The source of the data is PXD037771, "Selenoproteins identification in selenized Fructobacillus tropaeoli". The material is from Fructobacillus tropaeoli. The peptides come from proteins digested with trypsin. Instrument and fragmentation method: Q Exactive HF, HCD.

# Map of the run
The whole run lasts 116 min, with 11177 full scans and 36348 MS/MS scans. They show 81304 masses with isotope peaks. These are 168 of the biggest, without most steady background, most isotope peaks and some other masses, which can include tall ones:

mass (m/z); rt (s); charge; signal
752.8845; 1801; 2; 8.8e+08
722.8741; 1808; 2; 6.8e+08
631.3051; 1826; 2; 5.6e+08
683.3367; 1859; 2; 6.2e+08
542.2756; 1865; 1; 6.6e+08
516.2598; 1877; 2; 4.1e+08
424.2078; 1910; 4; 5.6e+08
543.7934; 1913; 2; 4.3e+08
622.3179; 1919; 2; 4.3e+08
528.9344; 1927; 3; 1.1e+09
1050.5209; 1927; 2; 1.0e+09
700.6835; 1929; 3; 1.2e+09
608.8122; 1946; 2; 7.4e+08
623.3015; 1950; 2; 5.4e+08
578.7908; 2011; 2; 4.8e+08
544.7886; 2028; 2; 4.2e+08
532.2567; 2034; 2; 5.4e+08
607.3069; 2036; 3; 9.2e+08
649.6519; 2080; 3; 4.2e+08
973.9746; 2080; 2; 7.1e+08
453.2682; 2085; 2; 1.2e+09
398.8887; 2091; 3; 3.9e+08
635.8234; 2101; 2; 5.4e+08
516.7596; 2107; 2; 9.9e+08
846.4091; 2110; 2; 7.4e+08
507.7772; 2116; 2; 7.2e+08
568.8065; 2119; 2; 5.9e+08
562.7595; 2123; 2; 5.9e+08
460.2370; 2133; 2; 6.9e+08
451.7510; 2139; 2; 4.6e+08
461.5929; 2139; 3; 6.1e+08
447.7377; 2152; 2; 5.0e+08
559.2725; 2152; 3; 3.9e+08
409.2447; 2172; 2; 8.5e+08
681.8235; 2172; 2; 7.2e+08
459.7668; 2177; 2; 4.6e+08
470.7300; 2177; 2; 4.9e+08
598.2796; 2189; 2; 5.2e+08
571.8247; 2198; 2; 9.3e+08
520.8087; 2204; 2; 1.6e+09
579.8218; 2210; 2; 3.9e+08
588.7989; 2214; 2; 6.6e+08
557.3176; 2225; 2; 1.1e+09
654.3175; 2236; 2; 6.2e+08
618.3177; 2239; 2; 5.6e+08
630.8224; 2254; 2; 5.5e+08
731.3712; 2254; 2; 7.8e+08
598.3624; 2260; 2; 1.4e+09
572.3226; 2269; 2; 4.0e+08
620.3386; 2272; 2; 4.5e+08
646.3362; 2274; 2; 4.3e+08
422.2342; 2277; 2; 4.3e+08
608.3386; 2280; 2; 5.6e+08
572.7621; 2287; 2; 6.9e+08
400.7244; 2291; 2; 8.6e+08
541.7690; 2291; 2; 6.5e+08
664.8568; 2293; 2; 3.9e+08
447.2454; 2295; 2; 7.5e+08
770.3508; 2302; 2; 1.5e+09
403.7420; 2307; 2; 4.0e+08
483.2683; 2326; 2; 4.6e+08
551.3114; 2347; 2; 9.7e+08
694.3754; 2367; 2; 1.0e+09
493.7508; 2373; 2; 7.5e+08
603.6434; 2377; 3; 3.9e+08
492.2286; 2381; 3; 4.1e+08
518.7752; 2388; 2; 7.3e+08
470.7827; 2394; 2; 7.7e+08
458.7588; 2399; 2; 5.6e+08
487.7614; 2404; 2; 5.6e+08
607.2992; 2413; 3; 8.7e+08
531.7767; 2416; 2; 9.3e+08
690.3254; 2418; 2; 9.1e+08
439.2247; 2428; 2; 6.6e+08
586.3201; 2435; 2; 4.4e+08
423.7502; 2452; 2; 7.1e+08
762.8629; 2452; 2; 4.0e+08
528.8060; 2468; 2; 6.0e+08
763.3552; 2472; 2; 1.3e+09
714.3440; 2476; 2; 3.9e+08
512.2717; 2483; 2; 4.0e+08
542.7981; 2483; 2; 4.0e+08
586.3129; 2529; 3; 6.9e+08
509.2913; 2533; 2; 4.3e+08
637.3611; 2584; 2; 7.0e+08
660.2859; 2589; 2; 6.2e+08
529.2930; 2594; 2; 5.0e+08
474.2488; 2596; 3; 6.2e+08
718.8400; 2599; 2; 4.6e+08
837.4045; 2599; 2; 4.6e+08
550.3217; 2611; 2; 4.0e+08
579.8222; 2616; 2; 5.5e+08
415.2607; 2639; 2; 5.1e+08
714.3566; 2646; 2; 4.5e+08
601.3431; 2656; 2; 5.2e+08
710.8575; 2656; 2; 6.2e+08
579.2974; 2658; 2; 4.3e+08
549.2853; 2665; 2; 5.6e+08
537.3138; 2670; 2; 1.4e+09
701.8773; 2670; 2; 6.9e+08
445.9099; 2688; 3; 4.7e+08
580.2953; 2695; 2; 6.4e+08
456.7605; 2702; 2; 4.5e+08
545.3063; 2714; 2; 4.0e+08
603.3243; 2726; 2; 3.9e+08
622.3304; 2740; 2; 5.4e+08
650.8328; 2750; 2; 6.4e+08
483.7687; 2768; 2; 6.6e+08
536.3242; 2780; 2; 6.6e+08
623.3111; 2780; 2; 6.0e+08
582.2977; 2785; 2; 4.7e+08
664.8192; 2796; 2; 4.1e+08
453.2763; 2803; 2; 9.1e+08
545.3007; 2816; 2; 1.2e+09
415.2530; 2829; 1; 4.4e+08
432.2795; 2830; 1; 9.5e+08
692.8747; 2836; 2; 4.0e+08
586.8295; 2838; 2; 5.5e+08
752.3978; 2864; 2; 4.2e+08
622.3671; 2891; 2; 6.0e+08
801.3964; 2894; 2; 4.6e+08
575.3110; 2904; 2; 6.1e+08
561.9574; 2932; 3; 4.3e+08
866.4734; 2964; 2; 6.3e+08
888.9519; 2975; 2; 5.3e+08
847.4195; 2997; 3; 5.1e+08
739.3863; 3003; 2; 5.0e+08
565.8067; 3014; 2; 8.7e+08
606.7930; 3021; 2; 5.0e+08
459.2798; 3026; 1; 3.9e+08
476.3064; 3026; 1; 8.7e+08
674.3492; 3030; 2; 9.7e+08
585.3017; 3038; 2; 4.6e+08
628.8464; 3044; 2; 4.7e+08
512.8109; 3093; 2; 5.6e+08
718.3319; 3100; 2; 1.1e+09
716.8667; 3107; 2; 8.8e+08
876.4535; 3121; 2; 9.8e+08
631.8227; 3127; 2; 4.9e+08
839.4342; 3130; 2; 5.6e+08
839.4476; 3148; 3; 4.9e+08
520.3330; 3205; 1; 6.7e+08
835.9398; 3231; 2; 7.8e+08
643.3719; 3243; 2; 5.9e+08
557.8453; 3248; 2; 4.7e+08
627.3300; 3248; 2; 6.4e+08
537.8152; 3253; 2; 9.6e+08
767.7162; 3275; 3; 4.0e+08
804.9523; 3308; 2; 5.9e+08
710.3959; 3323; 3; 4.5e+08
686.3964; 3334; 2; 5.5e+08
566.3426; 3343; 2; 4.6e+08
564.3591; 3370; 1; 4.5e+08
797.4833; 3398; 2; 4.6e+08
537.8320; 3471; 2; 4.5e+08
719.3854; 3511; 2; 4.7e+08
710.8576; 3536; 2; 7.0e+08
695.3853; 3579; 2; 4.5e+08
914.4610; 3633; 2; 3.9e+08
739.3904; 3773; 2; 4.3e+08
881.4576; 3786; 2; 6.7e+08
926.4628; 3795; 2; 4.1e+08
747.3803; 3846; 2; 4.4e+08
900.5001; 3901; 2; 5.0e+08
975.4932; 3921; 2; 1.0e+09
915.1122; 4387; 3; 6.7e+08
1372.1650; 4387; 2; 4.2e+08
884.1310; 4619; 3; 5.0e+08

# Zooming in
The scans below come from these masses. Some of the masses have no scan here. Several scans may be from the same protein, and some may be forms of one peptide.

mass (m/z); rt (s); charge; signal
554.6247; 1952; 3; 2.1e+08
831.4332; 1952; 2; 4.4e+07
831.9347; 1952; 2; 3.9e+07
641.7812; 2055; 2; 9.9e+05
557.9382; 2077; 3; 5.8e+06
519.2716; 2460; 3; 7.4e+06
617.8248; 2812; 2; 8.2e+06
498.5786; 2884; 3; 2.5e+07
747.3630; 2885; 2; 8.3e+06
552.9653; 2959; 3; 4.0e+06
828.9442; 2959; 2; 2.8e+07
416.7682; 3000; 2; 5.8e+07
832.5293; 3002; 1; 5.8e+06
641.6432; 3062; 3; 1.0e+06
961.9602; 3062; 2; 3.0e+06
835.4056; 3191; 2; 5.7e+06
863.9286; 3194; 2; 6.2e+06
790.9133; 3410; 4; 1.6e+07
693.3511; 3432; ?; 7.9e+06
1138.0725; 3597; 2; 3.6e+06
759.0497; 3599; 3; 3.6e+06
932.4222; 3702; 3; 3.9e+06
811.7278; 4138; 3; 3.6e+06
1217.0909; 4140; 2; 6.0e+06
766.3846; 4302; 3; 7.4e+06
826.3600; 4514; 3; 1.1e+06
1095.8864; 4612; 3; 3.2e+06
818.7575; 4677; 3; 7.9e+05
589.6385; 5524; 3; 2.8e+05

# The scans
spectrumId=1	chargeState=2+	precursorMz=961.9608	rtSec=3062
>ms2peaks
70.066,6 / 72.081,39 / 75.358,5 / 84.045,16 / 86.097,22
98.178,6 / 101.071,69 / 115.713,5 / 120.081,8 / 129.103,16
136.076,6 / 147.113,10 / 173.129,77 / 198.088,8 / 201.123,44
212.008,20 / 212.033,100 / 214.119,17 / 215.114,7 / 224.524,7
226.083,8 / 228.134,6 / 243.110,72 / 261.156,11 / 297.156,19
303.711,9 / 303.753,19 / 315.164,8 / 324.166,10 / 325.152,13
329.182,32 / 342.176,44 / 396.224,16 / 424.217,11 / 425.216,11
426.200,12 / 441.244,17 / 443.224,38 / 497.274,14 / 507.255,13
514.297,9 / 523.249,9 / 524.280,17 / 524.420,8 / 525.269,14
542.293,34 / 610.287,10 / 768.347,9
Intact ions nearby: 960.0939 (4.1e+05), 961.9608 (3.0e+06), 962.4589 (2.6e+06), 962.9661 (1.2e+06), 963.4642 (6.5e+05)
Peak identities: 147.113: y1 +K; 261.156: y2 +N; 523.249: y4 +DF; 610.287: y5 +S; 768.347: y7 +GT; 201.123: b2 +TV; 329.182: b3 +Q; 443.224: b4 +N; 542.293: b5 +V; 129.103: y1-H2O; 425.216: b4-H2O; 426.200: b4-NH3; 524.280: b5-H2O; 525.269: b5-NH3; 173.129: a2; 514.297: a5; 342.176: VQN internal; 441.244: VQNV internal; 72.081: imm V; 84.045: imm Q-NH3; 101.071: imm Q; 120.081: imm F; 136.076: imm Y
Ranking:
* TVQNVVSYYTGTSDFNK, confident
From: ABC-type transport system for multi-copper enzyme maturation, permease component (FTRO_0070220, A0A3F3H0L4)

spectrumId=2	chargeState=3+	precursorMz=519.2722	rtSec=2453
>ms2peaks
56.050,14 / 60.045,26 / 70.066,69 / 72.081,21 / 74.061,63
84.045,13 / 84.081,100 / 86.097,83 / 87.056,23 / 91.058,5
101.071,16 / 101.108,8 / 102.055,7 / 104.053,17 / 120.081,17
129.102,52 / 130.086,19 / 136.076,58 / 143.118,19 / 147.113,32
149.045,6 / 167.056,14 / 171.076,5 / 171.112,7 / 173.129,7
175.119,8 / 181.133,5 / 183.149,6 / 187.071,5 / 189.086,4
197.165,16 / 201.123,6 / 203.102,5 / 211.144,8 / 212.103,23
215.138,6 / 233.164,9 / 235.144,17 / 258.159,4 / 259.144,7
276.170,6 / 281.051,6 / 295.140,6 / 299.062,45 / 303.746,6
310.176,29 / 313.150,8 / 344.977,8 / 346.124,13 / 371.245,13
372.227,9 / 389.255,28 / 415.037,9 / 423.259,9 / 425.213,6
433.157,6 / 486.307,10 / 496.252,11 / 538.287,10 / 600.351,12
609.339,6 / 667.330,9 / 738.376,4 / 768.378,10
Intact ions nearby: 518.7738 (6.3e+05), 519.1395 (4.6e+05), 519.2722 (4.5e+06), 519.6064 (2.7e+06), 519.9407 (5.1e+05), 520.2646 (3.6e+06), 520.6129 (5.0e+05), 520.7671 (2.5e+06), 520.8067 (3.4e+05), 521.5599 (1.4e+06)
Peak identities: no ion series assigned
Ranking: unknown

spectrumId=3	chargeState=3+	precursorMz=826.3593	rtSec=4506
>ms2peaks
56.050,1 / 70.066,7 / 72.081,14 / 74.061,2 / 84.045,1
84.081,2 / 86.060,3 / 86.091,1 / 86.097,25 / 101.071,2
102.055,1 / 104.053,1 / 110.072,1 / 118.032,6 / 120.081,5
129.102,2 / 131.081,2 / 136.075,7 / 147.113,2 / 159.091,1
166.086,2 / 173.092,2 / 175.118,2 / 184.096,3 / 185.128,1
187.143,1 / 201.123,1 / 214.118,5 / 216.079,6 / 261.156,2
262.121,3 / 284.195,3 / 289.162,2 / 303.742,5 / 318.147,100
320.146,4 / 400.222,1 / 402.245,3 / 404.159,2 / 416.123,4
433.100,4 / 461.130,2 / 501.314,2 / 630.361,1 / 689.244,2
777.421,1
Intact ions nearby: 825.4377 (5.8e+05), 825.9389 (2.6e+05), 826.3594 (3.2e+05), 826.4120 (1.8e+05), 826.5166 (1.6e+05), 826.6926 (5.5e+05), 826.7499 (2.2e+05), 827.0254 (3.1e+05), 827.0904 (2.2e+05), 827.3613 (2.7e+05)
Peak identities: no ion series assigned
Ranking: unidentified

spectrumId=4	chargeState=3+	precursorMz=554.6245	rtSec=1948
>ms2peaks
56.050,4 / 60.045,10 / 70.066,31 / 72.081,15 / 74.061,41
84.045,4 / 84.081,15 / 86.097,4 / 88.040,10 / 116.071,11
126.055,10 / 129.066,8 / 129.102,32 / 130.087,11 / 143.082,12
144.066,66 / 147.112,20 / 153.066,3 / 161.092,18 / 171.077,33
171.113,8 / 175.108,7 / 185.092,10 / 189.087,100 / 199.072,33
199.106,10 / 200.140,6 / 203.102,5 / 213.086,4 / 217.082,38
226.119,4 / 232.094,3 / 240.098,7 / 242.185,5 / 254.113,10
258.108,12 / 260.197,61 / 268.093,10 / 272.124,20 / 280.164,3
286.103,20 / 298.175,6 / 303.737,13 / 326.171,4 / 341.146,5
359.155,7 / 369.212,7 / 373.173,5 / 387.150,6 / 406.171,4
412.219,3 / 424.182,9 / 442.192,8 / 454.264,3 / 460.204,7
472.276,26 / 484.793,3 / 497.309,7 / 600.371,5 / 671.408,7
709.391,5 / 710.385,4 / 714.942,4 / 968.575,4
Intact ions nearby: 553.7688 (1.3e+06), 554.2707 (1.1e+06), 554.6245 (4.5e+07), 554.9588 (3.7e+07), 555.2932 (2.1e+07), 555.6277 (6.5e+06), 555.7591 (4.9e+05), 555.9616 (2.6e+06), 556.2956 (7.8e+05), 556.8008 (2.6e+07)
Peak identities: 147.112: y1 +K; 74.061: y1++; 260.197: y2 +L; 472.276: y4 +PD; 600.371: y5 +K; 671.408: y6 +A; 968.575: y9 +PTV; 484.793: y9++; 217.082: b2 +DT; 129.102: y1-H2O; 130.087: y1-NH3; 242.185: y2-H2O; 454.264: y4-H2O; 199.072: b2-H2O; 286.103: b3-H2O; 387.150: b4-H2O; 88.040: a1; 189.087: a2; 171.113: VA internal; 175.108: TT-CO internal; 185.092: PD-CO internal; 199.106: TP internal; 200.140: AK internal; 203.102: TT internal; 213.086: PD internal; 280.164: PTV-H2O internal; 298.175: PTV internal; 326.171: PDL internal; 369.212: PTVA internal; 412.219: AKPD internal; 497.309: PTVAK internal; 60.045: imm S; 70.066: imm P; 72.081: imm V; 84.081: imm K-NH3; 86.097: imm L/I
Ranking:
* DTSTSTTPTVAKPDLK, fairly confident
From: DUF4811 domain-containing protein (FTRO_0070440, A0A3F3H0P0)

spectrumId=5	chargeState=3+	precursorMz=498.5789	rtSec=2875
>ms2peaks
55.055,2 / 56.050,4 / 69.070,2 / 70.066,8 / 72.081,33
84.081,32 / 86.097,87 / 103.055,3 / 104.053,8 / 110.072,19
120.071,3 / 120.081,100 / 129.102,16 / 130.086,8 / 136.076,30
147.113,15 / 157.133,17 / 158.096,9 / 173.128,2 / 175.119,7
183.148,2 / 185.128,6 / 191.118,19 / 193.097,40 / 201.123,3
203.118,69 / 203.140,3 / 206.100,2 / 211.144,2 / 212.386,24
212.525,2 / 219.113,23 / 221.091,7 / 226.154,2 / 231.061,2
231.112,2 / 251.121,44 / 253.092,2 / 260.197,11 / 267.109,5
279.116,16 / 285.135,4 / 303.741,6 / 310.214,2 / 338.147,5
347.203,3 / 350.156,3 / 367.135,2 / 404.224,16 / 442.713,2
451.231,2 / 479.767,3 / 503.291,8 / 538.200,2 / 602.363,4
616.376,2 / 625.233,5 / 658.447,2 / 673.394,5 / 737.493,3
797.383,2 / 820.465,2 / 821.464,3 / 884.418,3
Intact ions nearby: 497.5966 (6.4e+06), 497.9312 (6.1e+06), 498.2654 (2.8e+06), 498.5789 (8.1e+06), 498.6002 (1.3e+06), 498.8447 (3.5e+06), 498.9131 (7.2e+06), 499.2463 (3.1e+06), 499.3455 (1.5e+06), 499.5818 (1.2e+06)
Peak identities: 147.113: y1 +K; 260.197: y2 +L; 797.383: y7; 884.418: y8 +S; 442.713: y8++; 279.116: b2 +FM; 129.102: y1-H2O; 130.086: y1-NH3; 251.121: a2; 157.133: AI-CO internal; 173.128: IS-CO internal; 185.128: AI internal; 191.118: FA-CO internal; 201.123: IS internal; 219.113: FA internal; 253.092: HD internal; 367.135: NHD internal; 84.081: imm K-NH3; 86.097: imm L/I; 104.053: imm M; 110.072: imm H; 120.081: imm F
Ranking:
* FMFAISGNNHDLK, fairly confident
From: DUF4811 domain-containing protein (FTRO_0070440, A0A3F3H0P0)
Probably mixed in: GYLAEHFAVVGTAR, charge 3, m/z 497.60; its peaks: 175.119: y1; 221.091: b2; 347.203: y3; 404.224: y4; 503.291: y5; 602.363: y6; 673.394: y7; 820.465: y8

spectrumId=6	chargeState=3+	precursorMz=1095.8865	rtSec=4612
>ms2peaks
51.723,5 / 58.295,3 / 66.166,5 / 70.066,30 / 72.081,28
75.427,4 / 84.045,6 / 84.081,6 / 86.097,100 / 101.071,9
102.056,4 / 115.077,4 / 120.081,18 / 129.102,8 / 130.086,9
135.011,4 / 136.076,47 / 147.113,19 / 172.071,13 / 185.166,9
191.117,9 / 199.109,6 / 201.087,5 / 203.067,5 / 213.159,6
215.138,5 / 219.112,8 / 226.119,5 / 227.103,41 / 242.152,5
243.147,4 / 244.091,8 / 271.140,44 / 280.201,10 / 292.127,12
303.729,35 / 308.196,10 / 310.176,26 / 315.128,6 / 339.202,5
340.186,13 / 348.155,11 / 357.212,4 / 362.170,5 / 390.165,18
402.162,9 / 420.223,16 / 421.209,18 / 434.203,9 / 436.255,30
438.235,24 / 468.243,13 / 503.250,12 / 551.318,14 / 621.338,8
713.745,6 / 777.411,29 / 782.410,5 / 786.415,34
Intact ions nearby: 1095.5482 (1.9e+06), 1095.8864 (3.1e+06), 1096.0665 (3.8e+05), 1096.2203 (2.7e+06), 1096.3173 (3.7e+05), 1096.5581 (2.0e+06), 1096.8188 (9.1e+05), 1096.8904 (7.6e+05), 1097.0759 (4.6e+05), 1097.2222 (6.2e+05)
Peak identities: 147.113: y1 +K; 310.176: y2 +Y; 438.235: y3 +Q; 551.318: y4 +I; 777.411: y6 +PE; 172.071: b2 +NG; 271.140: b3 +V; 434.203: b4 +Y; 129.102: y1-H2O; 130.086: y1-NH3; 420.223: y3-H2O; 421.209: y3-NH3; 243.147: a3; 191.117: AF-CO internal; 199.109: PE-CO internal; 201.087: AE internal; 203.067: SD internal; 219.112: AF internal; 227.103: PE internal; 242.152: IQ internal; 244.091: DQ internal; 292.127: YQ internal; 315.128: DQA internal; 340.186: EIP internal; 348.155: FAE internal; 390.165: PEY internal; 402.162: SDQA internal; 468.243: PEIQ internal; 503.250: PEYL internal; 70.066: imm P; 72.081: imm V; 84.045: imm E-H2O; 84.081: imm K-NH3; 86.097: imm L/I; 101.071: imm Q; 102.056: imm E; 120.081: imm F; 136.076: imm Y
Ranking:
* NGVYQGLDLAPEYLLSDQAFAEIPEIQYK isolated at M+1, fairly confident
From: protein acetyllysine N-acetyltransferase (ndpA, A0A3F3H1C7)

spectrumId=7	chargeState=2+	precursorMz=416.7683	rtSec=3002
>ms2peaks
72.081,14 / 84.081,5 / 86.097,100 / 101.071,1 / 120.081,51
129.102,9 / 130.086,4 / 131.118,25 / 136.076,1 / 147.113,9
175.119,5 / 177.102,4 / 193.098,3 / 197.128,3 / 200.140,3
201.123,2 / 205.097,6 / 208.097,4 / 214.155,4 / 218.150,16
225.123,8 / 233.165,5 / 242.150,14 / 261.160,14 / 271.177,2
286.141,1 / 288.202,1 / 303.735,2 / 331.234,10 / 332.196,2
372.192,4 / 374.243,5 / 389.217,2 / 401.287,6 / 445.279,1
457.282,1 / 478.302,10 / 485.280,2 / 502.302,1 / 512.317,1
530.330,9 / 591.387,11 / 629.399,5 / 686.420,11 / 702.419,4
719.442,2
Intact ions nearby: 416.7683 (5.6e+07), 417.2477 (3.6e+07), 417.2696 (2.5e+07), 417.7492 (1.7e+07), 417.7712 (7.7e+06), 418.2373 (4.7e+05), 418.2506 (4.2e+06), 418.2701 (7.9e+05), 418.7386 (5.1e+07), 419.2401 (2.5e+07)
Peak identities: 147.113: y1 +K; 218.150: y2 +A; 331.234: y3 +L; 478.302: y4 +F; 591.387: y5 +I; 719.442: y6 +Q; 242.150: b2 +LQ; 502.302: b4 +IF; 686.420: b6 +LA; 129.102: y1-H2O; 130.086: y1-NH3; 200.140: y2-H2O; 201.123: y2-NH3; 702.419: y6-NH3; 225.123: b2-NH3; 485.280: b4-NH3; 214.155: a2; 233.165: IF-CO internal; 261.160: IF internal; 332.196: FLA internal; 374.243: IFL internal; 389.217: QIF internal; 445.279: IFLA internal; 84.081: imm K-NH3; 86.097: imm L/I; 101.071: imm Q; 120.081: imm F
Ranking:
* LQIFLAK, confident
From: ABC-type transport system for multi-copper enzyme maturation, permease component (FTRO_0070220, A0A3F3H0L4)

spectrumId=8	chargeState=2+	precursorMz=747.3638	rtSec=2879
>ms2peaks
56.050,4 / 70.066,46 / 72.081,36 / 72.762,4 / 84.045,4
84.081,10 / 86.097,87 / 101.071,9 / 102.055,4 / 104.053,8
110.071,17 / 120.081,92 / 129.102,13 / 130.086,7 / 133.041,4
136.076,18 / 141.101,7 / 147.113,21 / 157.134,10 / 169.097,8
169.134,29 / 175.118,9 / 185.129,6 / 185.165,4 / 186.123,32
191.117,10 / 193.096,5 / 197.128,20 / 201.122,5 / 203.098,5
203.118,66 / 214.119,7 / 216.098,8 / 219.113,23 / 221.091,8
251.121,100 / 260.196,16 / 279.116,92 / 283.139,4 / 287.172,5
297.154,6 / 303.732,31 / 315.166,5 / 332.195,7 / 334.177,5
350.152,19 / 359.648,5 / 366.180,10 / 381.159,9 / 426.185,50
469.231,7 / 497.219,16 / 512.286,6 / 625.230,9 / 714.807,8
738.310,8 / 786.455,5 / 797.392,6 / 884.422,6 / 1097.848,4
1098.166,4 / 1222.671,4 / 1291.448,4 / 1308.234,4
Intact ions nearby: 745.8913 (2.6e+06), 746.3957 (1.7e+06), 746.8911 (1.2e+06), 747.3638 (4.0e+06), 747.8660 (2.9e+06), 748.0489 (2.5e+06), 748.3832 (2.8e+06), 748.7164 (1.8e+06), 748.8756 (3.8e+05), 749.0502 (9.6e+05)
Same neutral mass as scan 5, in a different charge state and at about the same time. Shared peaks include that scan's b2, y1, y2, y7 and y8.
Peak identities: 147.113: y1 +K; 260.196: y2 +L; 512.286: y4 +HD; 797.392: y7 +GNN; 884.422: y8 +S; 279.116: b2 +FM; 426.185: b3 +F; 497.219: b4 +A; 129.102: y1-H2O; 130.086: y1-NH3; 251.121: a2; 157.134: AI-CO internal; 185.129: AI internal; 191.117: FA-CO internal; 201.122: IS internal; 219.113: FA internal; 332.195: FAI internal; 350.152: MFA internal; 366.180: HDL internal; 84.081: imm K-NH3; 86.097: imm L/I; 104.053: imm M; 110.071: imm H; 120.081: imm F
Ranking:
* FMFAISGNNHDLK, confident
From: DUF4811 domain-containing protein (FTRO_0070440, A0A3F3H0P0)

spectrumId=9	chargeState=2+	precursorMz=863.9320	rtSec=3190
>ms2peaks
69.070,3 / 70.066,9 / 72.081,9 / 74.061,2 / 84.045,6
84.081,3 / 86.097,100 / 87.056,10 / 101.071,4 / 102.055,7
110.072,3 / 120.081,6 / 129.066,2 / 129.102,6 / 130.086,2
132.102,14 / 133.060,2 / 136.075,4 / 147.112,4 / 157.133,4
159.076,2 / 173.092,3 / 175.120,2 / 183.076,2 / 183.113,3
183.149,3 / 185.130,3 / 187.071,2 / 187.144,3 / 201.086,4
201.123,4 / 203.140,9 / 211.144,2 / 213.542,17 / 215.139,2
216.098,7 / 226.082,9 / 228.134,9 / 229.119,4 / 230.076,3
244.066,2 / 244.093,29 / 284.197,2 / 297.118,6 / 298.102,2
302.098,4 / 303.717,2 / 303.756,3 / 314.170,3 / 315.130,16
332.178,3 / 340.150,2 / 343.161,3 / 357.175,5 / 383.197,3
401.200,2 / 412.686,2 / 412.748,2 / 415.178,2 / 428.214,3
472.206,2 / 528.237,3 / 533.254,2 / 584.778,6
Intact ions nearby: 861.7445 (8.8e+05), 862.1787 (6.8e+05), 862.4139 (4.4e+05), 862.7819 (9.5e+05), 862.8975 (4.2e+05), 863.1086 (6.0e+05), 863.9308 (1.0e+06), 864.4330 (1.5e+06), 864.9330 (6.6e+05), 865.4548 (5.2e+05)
Peak identities: no ion series assigned
Ranking: no peptide assigned

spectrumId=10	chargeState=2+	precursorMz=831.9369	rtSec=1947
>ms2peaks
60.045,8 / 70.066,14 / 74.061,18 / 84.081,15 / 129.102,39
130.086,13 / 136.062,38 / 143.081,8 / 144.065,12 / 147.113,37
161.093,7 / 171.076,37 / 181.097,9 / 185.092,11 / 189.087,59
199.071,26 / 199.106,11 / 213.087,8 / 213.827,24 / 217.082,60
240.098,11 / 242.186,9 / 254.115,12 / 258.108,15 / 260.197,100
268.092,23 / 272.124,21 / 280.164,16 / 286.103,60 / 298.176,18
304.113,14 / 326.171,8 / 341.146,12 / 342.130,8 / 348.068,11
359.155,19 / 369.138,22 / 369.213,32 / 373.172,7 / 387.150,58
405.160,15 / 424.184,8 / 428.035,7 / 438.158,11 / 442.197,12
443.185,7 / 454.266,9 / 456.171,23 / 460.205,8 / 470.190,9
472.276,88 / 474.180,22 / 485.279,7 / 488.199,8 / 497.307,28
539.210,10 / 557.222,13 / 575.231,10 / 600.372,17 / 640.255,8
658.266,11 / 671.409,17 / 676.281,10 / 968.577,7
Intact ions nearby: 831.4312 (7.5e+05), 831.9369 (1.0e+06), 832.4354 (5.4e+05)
Peak identities: 147.113: y1 +K; 260.197: y2 +L; 472.276: y4 +PD; 600.372: y5 +K; 671.409: y6 +A; 968.577: y9 +PTV; 217.082: b2 +DT; 304.113: b3 +S; 405.160: b4 +T; 129.102: y1-H2O; 130.086: y1-NH3; 242.186: y2-H2O; 454.266: y4-H2O; 199.071: b2-H2O; 286.103: b3-H2O; 387.150: b4-H2O; 474.180: b5-H2O; 575.231: b6-H2O; 676.281: b7-H2O; 189.087: a2; 181.097: TP-H2O internal; 185.092: PD-CO internal; 199.106: TP internal; 213.087: PD internal; 280.164: PTV-H2O internal; 298.176: PTV internal; 326.171: PDL internal; 369.213: PTVA internal; 497.307: PTVAK internal; 60.045: imm S; 70.066: imm P; 74.061: imm T; 84.081: imm K-NH3
Ranking:
* DTSTSTTPTVAKPDLK isolated at M+1, confident
From: DUF4811 domain-containing protein (FTRO_0070440, A0A3F3H0P0)

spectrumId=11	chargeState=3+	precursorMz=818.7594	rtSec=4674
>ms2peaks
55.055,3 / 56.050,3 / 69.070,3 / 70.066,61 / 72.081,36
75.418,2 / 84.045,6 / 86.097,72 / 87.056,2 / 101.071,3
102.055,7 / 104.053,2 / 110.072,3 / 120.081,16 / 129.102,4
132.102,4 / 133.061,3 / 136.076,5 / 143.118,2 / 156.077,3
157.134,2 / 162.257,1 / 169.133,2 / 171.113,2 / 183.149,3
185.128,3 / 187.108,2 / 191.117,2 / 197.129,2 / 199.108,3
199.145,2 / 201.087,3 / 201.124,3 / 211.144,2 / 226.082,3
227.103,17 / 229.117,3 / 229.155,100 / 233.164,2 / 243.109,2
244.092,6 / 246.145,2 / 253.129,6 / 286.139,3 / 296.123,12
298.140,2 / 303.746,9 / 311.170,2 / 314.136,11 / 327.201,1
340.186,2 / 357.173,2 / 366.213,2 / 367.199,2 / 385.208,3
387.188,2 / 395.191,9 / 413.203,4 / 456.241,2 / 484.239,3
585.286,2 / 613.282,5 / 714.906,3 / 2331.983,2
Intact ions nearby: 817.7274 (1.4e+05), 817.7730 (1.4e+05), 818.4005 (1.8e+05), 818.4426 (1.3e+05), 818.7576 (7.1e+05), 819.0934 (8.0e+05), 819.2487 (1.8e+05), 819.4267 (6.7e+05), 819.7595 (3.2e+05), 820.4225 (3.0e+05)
Peak identities: no ion series assigned
Ranking: unassigned

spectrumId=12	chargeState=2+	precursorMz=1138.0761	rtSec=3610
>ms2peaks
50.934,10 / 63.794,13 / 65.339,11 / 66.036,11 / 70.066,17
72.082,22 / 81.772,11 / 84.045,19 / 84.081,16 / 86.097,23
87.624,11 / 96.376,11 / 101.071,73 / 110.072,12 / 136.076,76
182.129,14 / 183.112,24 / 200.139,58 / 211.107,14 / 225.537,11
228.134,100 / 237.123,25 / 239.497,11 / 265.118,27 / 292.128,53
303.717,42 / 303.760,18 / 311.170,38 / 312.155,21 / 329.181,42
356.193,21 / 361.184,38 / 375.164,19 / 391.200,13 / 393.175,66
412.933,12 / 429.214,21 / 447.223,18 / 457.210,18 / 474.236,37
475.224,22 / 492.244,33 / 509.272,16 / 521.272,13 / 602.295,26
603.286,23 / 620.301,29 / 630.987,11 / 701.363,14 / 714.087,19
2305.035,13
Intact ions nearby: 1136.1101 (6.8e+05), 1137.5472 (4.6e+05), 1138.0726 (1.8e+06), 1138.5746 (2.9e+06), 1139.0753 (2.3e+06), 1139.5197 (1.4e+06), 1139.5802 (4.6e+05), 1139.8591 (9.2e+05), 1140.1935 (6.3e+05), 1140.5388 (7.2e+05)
Peak identities: 361.184: y3 +GER; 228.134: b2 +QV; 329.181: b3 +T; 492.244: b4 +Y; 620.301: b5 +Q; 211.107: b2-NH3; 311.170: b3-H2O; 312.155: b3-NH3; 474.236: b4-H2O; 602.295: b5-H2O; 701.363: b6-H2O; 101.071: a1; 200.139: a2; 237.123: TY-CO internal; 265.118: TY internal; 292.128: YQ internal; 375.164: TYQ-H2O internal; 391.200: YQV internal; 393.175: TYQ internal; 70.066: imm P; 72.082: imm V; 84.045: imm E-H2O; 86.097: imm L/I; 136.076: imm Y
Ranking:
* QVTYQVPPTWLALSSQDGER, fairly confident
From: DUF4811 domain-containing protein (FTRO_0070440, A0A3F3H0P0)

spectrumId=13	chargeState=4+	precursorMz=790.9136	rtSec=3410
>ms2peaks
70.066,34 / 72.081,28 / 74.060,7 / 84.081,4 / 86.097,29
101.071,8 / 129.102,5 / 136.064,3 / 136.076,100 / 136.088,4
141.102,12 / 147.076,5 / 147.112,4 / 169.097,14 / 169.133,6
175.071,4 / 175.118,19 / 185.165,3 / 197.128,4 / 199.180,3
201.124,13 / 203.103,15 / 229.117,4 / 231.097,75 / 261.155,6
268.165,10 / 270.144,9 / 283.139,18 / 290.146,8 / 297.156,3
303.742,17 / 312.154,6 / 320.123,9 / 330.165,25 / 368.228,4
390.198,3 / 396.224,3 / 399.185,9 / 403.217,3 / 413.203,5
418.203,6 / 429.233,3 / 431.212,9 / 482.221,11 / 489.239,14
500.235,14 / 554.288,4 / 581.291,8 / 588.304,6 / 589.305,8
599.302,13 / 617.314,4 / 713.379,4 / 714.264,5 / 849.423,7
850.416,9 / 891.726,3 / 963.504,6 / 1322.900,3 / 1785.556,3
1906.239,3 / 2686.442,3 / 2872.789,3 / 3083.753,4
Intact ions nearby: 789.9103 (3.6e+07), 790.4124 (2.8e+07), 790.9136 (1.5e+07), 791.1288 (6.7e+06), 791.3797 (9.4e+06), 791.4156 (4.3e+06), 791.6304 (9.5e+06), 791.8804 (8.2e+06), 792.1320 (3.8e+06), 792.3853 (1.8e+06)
Peak identities: 147.112: y1 +K; 74.060: y1++; 261.155: y2 +N; 617.314: y5 +DLQ; 231.097: b2 +ET; 129.102: y1-H2O; 203.103: a2; 312.154: TLD-H2O internal; 330.165: TLD internal; 431.212: TLDT internal; 84.081: imm K-NH3; 86.097: imm L/I; 101.071: imm Q
Ranking:
* ETLDTANANLAAAKTTLGTEQSKLTDLQNK, doubtful
From: Gram-positive cocci surface proteins LPxTG domain-containing protein (R53137_KAKDMLNK_01172, A0ABN9Z0G0), if the peptide is right

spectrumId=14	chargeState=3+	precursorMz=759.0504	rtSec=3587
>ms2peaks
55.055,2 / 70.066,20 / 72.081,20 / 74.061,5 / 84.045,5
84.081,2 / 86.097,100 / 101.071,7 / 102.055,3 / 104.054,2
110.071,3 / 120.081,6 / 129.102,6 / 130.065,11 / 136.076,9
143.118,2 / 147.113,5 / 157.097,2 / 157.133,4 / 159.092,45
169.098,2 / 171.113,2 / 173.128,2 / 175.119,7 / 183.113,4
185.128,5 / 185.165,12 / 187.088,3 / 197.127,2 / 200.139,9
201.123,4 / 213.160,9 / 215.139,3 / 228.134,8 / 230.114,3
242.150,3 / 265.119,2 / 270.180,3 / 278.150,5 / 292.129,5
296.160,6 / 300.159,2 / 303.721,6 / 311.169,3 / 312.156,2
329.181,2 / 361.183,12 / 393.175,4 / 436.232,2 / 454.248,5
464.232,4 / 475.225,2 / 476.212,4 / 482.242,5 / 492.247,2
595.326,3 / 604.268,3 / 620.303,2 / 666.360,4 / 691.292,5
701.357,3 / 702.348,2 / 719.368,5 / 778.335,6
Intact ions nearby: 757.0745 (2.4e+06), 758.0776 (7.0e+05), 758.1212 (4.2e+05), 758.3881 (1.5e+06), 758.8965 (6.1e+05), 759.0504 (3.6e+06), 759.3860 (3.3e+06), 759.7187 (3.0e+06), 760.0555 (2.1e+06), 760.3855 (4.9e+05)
Same neutral mass as scan 12, in a different charge state and at about the same time. Shared peaks include scan 12's b2, b3, b4, b5 and y3.
Peak identities: 175.119: y1 +R; 361.183: y3 +GE; 476.212: y4 +D; 604.268: y5 +Q; 691.292: y6 +S; 778.335: y7 +S; 228.134: b2 +QV; 329.181: b3 +T; 492.247: b4 +Y; 620.303: b5 +Q; 719.368: b6 +V; 311.169: b3-H2O; 312.156: b3-NH3; 475.225: b4-NH3; 701.357: b6-H2O; 702.348: b6-NH3; 101.071: a1; 200.139: a2; 157.133: LA-CO internal; 173.128: VT-CO internal; 183.113: VT-H2O internal; 185.128: LA internal; 197.127: VP internal; 201.123: VT internal; 265.119: TY internal; 278.150: PPT-H2O internal; 292.129: YQ internal; 296.160: PPT internal; 393.175: TYQ internal; 482.242: PPTW internal; 595.326: PPTWL internal; 666.360: PPTWLA internal; 70.066: imm P; 72.081: imm V; 74.061: imm T; 84.045: imm E-H2O; 86.097: imm L/I; 102.055: imm E; 136.076: imm Y; 159.092: imm W
Ranking:
* QVTYQVPPTWLALSSQDGER, confident
From: DUF4811 domain-containing protein (FTRO_0070440, A0A3F3H0P0)

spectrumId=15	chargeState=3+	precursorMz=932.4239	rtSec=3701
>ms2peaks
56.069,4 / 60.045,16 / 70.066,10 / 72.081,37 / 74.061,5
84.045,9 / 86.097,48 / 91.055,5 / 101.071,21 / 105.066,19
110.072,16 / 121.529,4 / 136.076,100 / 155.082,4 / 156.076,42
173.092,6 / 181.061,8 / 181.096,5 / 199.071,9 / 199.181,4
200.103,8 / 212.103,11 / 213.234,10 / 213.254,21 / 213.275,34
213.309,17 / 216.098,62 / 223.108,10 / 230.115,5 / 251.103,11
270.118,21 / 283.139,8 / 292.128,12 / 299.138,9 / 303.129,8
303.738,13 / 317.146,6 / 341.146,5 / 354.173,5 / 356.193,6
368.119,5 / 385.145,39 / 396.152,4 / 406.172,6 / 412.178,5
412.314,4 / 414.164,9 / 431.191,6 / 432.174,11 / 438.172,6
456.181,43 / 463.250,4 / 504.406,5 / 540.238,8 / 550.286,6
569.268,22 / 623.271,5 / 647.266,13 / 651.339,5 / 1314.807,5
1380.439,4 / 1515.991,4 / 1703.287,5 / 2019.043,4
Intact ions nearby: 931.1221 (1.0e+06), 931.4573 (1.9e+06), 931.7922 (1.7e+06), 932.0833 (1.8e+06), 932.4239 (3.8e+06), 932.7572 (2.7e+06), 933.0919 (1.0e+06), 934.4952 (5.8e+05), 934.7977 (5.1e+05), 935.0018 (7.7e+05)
Peak identities: 156.076: y1 +H; 270.118: y2 +N; 385.145: y3 +N[Deamidated]; 456.181: y4 +A; 569.268: y5 +L; 216.098: b2 +SQ; 303.129: b3 +S; 431.191: b4 +Q; 647.266: b6 +TD; 368.119: y3-NH3; 438.172: y4-H2O; 199.071: b2-NH3; 414.164: b4-NH3; 60.045: a1; 155.082: TA-H2O internal; 173.092: TA internal; 200.103: AQ internal; 212.103: QT-H2O internal; 223.108: SY-CO internal; 230.115: QT internal; 251.103: SY internal; 292.128: YQ internal; 317.146: SQT internal; 341.146: PDGA internal; 356.193: QNL internal; 406.172: YQN internal; 432.174: SQTD internal; 540.238: PDGAAQ internal; 70.066: imm P; 72.081: imm V; 74.061: imm T; 84.045: imm Q-NH3; 86.097: imm L/I; 101.071: imm Q; 110.072: imm H; 136.076: imm Y
Ranking:
* SQSQTDPDGAAQTAVSYYQNLLAN[Deamidated]NH isolated at M+1, doubtful
From: DUF4811 domain-containing protein (FTRO_0070440, A0A3F3H0P0), if the peptide is right

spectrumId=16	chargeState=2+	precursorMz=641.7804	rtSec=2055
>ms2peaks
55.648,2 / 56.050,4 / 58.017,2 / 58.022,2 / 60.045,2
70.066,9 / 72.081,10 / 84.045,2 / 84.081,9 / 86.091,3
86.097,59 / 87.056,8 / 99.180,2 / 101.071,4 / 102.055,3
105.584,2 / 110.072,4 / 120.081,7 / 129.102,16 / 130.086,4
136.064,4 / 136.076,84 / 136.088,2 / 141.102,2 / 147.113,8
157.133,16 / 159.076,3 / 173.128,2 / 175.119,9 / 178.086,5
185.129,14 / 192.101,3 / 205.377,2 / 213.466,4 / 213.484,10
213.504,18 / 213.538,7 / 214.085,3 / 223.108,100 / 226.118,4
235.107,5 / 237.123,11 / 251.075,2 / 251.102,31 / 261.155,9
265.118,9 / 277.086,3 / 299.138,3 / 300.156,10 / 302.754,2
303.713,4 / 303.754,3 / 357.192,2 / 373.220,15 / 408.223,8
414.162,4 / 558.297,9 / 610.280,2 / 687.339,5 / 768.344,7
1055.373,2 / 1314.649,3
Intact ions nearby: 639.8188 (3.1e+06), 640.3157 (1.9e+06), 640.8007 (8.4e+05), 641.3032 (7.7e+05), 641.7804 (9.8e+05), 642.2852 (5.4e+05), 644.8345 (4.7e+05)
Compared with scan 1, this peptide measures about 640.36 Da lighter. Shared peaks include scan 1's y1, y2, y5 and y7.
Peak identities: 147.113: y1 +K; 261.155: y2 +N; 408.223: y3 +F; 610.280: y5 +SD; 768.344: y7 +GT; 251.102: b2 +SY; 414.162: b3 +Y; 129.102: y1-H2O; 130.086: y1-NH3; 60.045: a1; 223.108: a2; 159.076: TG internal; 237.123: YT-CO internal; 265.118: YT internal; 84.081: imm K-NH3; 87.056: imm N; 120.081: imm F; 136.076: imm Y
Ranking:
* SYYTGTSDFNK, confident
From: ABC-type transport system for multi-copper enzyme maturation, permease component (FTRO_0070220, A0A3F3H0L4)

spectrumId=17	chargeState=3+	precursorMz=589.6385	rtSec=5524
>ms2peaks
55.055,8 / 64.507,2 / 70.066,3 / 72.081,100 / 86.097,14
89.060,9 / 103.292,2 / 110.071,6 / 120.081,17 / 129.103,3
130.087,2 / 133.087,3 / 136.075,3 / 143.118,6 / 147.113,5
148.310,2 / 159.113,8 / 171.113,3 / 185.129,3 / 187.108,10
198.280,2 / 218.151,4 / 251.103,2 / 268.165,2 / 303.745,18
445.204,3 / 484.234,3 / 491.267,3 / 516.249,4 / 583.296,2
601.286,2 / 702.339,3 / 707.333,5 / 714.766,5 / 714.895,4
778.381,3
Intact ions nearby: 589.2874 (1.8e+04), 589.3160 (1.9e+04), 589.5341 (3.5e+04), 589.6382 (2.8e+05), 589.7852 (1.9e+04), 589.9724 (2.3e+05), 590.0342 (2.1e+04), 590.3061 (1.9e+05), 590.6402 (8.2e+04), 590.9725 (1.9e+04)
Peak identities: no ion series assigned
Ranking: unknown

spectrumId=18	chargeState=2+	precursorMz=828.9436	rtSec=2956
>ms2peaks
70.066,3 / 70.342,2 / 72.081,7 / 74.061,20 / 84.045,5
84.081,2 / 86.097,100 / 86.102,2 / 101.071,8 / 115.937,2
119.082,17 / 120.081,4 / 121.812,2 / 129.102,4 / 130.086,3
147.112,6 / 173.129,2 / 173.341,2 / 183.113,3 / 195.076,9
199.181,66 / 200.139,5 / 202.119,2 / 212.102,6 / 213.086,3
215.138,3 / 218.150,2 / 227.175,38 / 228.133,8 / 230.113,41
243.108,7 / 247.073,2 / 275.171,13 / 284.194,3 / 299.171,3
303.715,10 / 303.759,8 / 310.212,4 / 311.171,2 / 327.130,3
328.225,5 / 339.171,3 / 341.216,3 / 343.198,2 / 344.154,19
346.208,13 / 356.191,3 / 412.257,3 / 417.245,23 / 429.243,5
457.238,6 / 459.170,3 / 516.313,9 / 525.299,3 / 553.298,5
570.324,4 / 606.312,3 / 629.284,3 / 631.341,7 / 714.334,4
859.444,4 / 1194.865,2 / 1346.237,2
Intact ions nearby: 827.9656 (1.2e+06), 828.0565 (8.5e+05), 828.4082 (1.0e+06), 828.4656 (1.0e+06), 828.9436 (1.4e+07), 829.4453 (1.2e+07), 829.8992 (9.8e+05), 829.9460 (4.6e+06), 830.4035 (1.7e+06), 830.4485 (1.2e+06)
Peak identities: 147.112: y1 +K; 218.150: y2 +A; 275.171: y3 +G; 346.208: y4 +A; 417.245: y5 +A; 516.313: y6 +V; 631.341: y7 +D; 859.444: y9 +DL; 227.175: b2 +II; 328.225: b3 +T; 570.324: b5 +QN; 129.102: y1-H2O; 130.086: y1-NH3; 200.139: y2-H2O; 310.212: b3-H2O; 553.298: b5-NH3; 199.181: a2; 202.119: TQ-CO internal; 212.102: TQ-H2O internal; 215.138: IT internal; 228.133: NI internal; 230.113: TQ internal; 243.108: QN internal; 299.171: VAAG internal; 343.198: ITQ internal; 344.154: TQN internal; 356.191: QNI internal; 457.238: ITQN internal; 459.170: DDLD internal; 72.081: imm V; 74.061: imm T; 84.045: imm Q-NH3; 84.081: imm K-NH3; 86.097: imm L/I; 101.071: imm Q
Ranking:
* IITQNIDDLDVAAGAK, confident
From: protein acetyllysine N-acetyltransferase (ndpA, A0A3F3H1C7)

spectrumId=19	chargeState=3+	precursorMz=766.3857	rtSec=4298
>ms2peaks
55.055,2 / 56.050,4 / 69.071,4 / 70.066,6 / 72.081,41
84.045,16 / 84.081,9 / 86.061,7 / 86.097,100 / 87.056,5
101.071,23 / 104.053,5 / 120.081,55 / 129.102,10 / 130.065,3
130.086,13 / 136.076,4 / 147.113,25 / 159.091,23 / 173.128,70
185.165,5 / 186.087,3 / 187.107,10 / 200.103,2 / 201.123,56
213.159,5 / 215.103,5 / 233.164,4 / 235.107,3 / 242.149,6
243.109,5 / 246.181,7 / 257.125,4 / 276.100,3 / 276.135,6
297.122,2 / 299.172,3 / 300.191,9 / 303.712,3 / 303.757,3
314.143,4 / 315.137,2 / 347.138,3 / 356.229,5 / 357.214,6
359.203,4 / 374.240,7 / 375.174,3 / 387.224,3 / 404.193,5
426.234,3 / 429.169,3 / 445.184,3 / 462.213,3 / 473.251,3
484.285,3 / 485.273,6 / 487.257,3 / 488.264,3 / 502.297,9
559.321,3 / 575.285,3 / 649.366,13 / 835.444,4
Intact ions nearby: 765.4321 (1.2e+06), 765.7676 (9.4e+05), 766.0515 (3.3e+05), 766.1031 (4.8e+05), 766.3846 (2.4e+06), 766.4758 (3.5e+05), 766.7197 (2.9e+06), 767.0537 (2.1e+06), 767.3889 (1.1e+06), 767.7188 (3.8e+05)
Peak identities: 147.113: y1 +K; 246.181: y2 +V; 374.240: y3 +Q; 502.297: y4 +Q; 649.366: y5 +F; 835.444: y6 +W; 201.123: b2 +SI; 300.191: b3 +V; 387.224: b4 +S; 575.285: b6 +GM; 129.102: y1-H2O; 130.086: y1-NH3; 356.229: y3-H2O; 357.214: y3-NH3; 484.285: y4-H2O; 485.273: y4-NH3; 426.234: b5-H2O; 173.128: a2; 185.165: IV-CO internal; 186.087: AN internal; 187.107: VS internal; 200.103: QA internal; 213.159: IV internal; 242.149: IQ internal; 243.109: NQ internal; 257.125: QQ internal; 276.100: SGM internal; 276.135: FQ internal; 314.143: ANQ internal; 347.138: SGMA internal; 404.193: FQQ internal; 429.169: NQAD internal; 445.184: MANQ internal; 462.213: QWF internal; 72.081: imm V; 84.045: imm Q-NH3; 84.081: imm K-NH3; 86.097: imm L/I; 87.056: imm N; 101.071: imm Q; 104.053: imm M; 120.081: imm F; 159.091: imm W
Ranking:
* SIVSGMANQADFIQWFQQVK, confident
From: DUF4811 domain-containing protein (FTRO_0070440, A0A3F3H0P0)

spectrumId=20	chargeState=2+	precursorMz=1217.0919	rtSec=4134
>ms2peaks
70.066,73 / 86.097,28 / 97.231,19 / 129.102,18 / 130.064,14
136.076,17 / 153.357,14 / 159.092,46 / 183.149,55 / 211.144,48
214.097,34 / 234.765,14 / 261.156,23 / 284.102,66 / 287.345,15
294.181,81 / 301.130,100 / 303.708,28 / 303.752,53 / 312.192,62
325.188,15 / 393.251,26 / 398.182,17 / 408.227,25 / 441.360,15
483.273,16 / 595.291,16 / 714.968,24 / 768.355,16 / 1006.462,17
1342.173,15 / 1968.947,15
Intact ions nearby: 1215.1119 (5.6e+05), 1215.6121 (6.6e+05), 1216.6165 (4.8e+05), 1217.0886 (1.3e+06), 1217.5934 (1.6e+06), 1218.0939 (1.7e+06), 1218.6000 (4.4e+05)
Against scan 16, this peptide measures about 1150.62 Da heavier. The peaks in common include that scan's y2, y3 and y7.
Peak identities: 261.156: y2 +NK; 408.227: y3 +F; 768.355: y7; 301.130: b2 +WN; 398.182: b3 +P; 129.102: y1-H2O; 284.102: b2-NH3; 595.291: b5-NH3; 183.149: PL-CO internal; 211.144: PL internal; 294.181: PLT-H2O internal; 312.192: PLT internal; 325.188: NPL internal; 70.066: imm P; 86.097: imm L/I; 136.076: imm Y; 159.092: imm W
Ranking:
* WNPLTVQNVVSYYTGTSDFNK, fairly confident
From: ABC-type transport system for multi-copper enzyme maturation, permease component (FTRO_0070220, A0A3F3H0L4)

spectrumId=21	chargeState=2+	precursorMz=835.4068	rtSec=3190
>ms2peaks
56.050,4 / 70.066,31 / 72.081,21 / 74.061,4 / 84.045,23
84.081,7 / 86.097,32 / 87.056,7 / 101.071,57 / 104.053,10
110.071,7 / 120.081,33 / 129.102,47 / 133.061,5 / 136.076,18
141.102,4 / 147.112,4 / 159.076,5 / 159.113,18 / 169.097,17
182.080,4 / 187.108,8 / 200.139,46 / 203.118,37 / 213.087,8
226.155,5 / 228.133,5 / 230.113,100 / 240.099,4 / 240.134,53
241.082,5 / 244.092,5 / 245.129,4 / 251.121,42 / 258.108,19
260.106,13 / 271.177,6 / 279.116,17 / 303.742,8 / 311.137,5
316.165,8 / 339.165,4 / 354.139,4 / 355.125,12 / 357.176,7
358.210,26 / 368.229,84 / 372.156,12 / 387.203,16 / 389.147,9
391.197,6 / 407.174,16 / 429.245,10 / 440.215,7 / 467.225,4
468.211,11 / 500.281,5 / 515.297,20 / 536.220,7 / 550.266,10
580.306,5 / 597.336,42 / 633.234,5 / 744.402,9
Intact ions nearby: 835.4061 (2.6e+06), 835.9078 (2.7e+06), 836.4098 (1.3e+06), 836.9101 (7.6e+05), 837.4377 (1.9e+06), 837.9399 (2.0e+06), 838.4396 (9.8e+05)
Peak identities: 133.061: y1 +N; 230.113: y2 +P; 358.210: y3 +K; 429.245: y4 +A; 500.281: y5 +A; 597.336: y6 +P; 744.402: y7 +F; 279.116: b2 +FM; 407.174: b3 +Q; 536.220: b4 +E; 213.087: y2-NH3; 580.306: y6-NH3; 633.234: b5-NH3; 251.121: a2; 240.134: PAA internal; 271.177: AAK internal; 316.165: FPA internal; 339.165: ENL-H2O internal; 357.176: ENL internal; 368.229: PAAK internal; 387.203: FPAA internal; 389.147: MQE internal; 391.197: NLY internal; 70.066: imm P; 84.045: imm E-H2O; 84.081: imm K-NH3; 86.097: imm L/I; 87.056: imm N; 101.071: imm Q; 104.053: imm M; 120.081: imm F; 136.076: imm Y
Ranking:
* FMQENLYFPAAKPN, confident
From: protein acetyllysine N-acetyltransferase (ndpA, A0A3F3H1C7)

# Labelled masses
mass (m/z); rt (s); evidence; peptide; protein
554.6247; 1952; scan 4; DTSTSTTPTVAKPDLK; DUF4811 domain-containing protein (A0A3F3H0P0)
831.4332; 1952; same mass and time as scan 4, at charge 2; DTSTSTTPTVAKPDLK; DUF4811 domain-containing protein (A0A3F3H0P0)
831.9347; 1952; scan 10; DTSTSTTPTVAKPDLK isolated at M+1; DUF4811 domain-containing protein (A0A3F3H0P0)
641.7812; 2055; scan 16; SYYTGTSDFNK; ABC-type transport system for multi-copper enzyme maturation, permease component (A0A3F3H0L4)
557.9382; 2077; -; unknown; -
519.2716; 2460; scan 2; unknown; -
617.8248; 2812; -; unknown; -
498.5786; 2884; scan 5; FMFAISGNNHDLK; DUF4811 domain-containing protein (A0A3F3H0P0)
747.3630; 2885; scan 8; FMFAISGNNHDLK; DUF4811 domain-containing protein (A0A3F3H0P0)
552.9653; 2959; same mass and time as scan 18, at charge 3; IITQNIDDLDVAAGAK; ndpA
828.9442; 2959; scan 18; IITQNIDDLDVAAGAK; ndpA
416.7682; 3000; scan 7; LQIFLAK; ABC-type transport system for multi-copper enzyme maturation, permease component (A0A3F3H0L4)
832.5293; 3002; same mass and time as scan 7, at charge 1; LQIFLAK; ABC-type transport system for multi-copper enzyme maturation, permease component (A0A3F3H0L4)
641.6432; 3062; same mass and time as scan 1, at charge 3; TVQNVVSYYTGTSDFNK; ABC-type transport system for multi-copper enzyme maturation, permease component (A0A3F3H0L4)
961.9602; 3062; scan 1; TVQNVVSYYTGTSDFNK; ABC-type transport system for multi-copper enzyme maturation, permease component (A0A3F3H0L4)
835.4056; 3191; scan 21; FMQENLYFPAAKPN; ndpA
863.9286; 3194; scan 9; unknown; -
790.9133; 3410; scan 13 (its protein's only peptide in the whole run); ETLDTANANLAAAKTTLGTEQSKLTDLQNK (only a guess); Gram-positive cocci surface proteins LPxTG domain-containing protein (A0ABN9Z0G0), if the peptide is right (rests on one peptide)
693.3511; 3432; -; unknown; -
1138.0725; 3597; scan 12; QVTYQVPPTWLALSSQDGER; DUF4811 domain-containing protein (A0A3F3H0P0)
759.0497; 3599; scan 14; QVTYQVPPTWLALSSQDGER; DUF4811 domain-containing protein (A0A3F3H0P0)
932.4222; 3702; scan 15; SQSQTDPDGAAQTAVSYYQNLLAN[Deamidated]NH isolated at M+1 (only a guess); DUF4811 domain-containing protein (A0A3F3H0P0), if the peptide is right
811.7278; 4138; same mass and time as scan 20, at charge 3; WNPLTVQNVVSYYTGTSDFNK; ABC-type transport system for multi-copper enzyme maturation, permease component (A0A3F3H0L4)
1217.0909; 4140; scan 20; WNPLTVQNVVSYYTGTSDFNK; ABC-type transport system for multi-copper enzyme maturation, permease component (A0A3F3H0L4)
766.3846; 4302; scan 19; SIVSGMANQADFIQWFQQVK; DUF4811 domain-containing protein (A0A3F3H0P0)
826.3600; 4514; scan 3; unknown; -
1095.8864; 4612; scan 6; NGVYQGLDLAPEYLLSDQAFAEIPEIQYK isolated at M+1; ndpA
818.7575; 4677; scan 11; unknown; -
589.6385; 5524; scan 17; unknown; -

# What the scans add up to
- Scans 1, 7, 16 and 20: 4 peptides of ABC-type transport system for multi-copper enzyme maturation, permease component (FTRO_0070220, A0A3F3H0L4). These scans cover residues 88-94 and 205-225 of its 262 residues.
- Scans 4, 5, 8, 10, 12, 14 and 19: 4 peptides of DUF4811 domain-containing protein (FTRO_0070440, A0A3F3H0P0). These scans cover residues 95-110, 141-153, 156-175 and 178-197 of its 223 residues. Scan 15 may belong here too.
- Scans 6, 18 and 21: 3 peptides of protein acetyllysine N-acetyltransferase (ndpA, A0A3F3H1C7). These scans cover residues 38-80 and 97-112 of its 240 residues.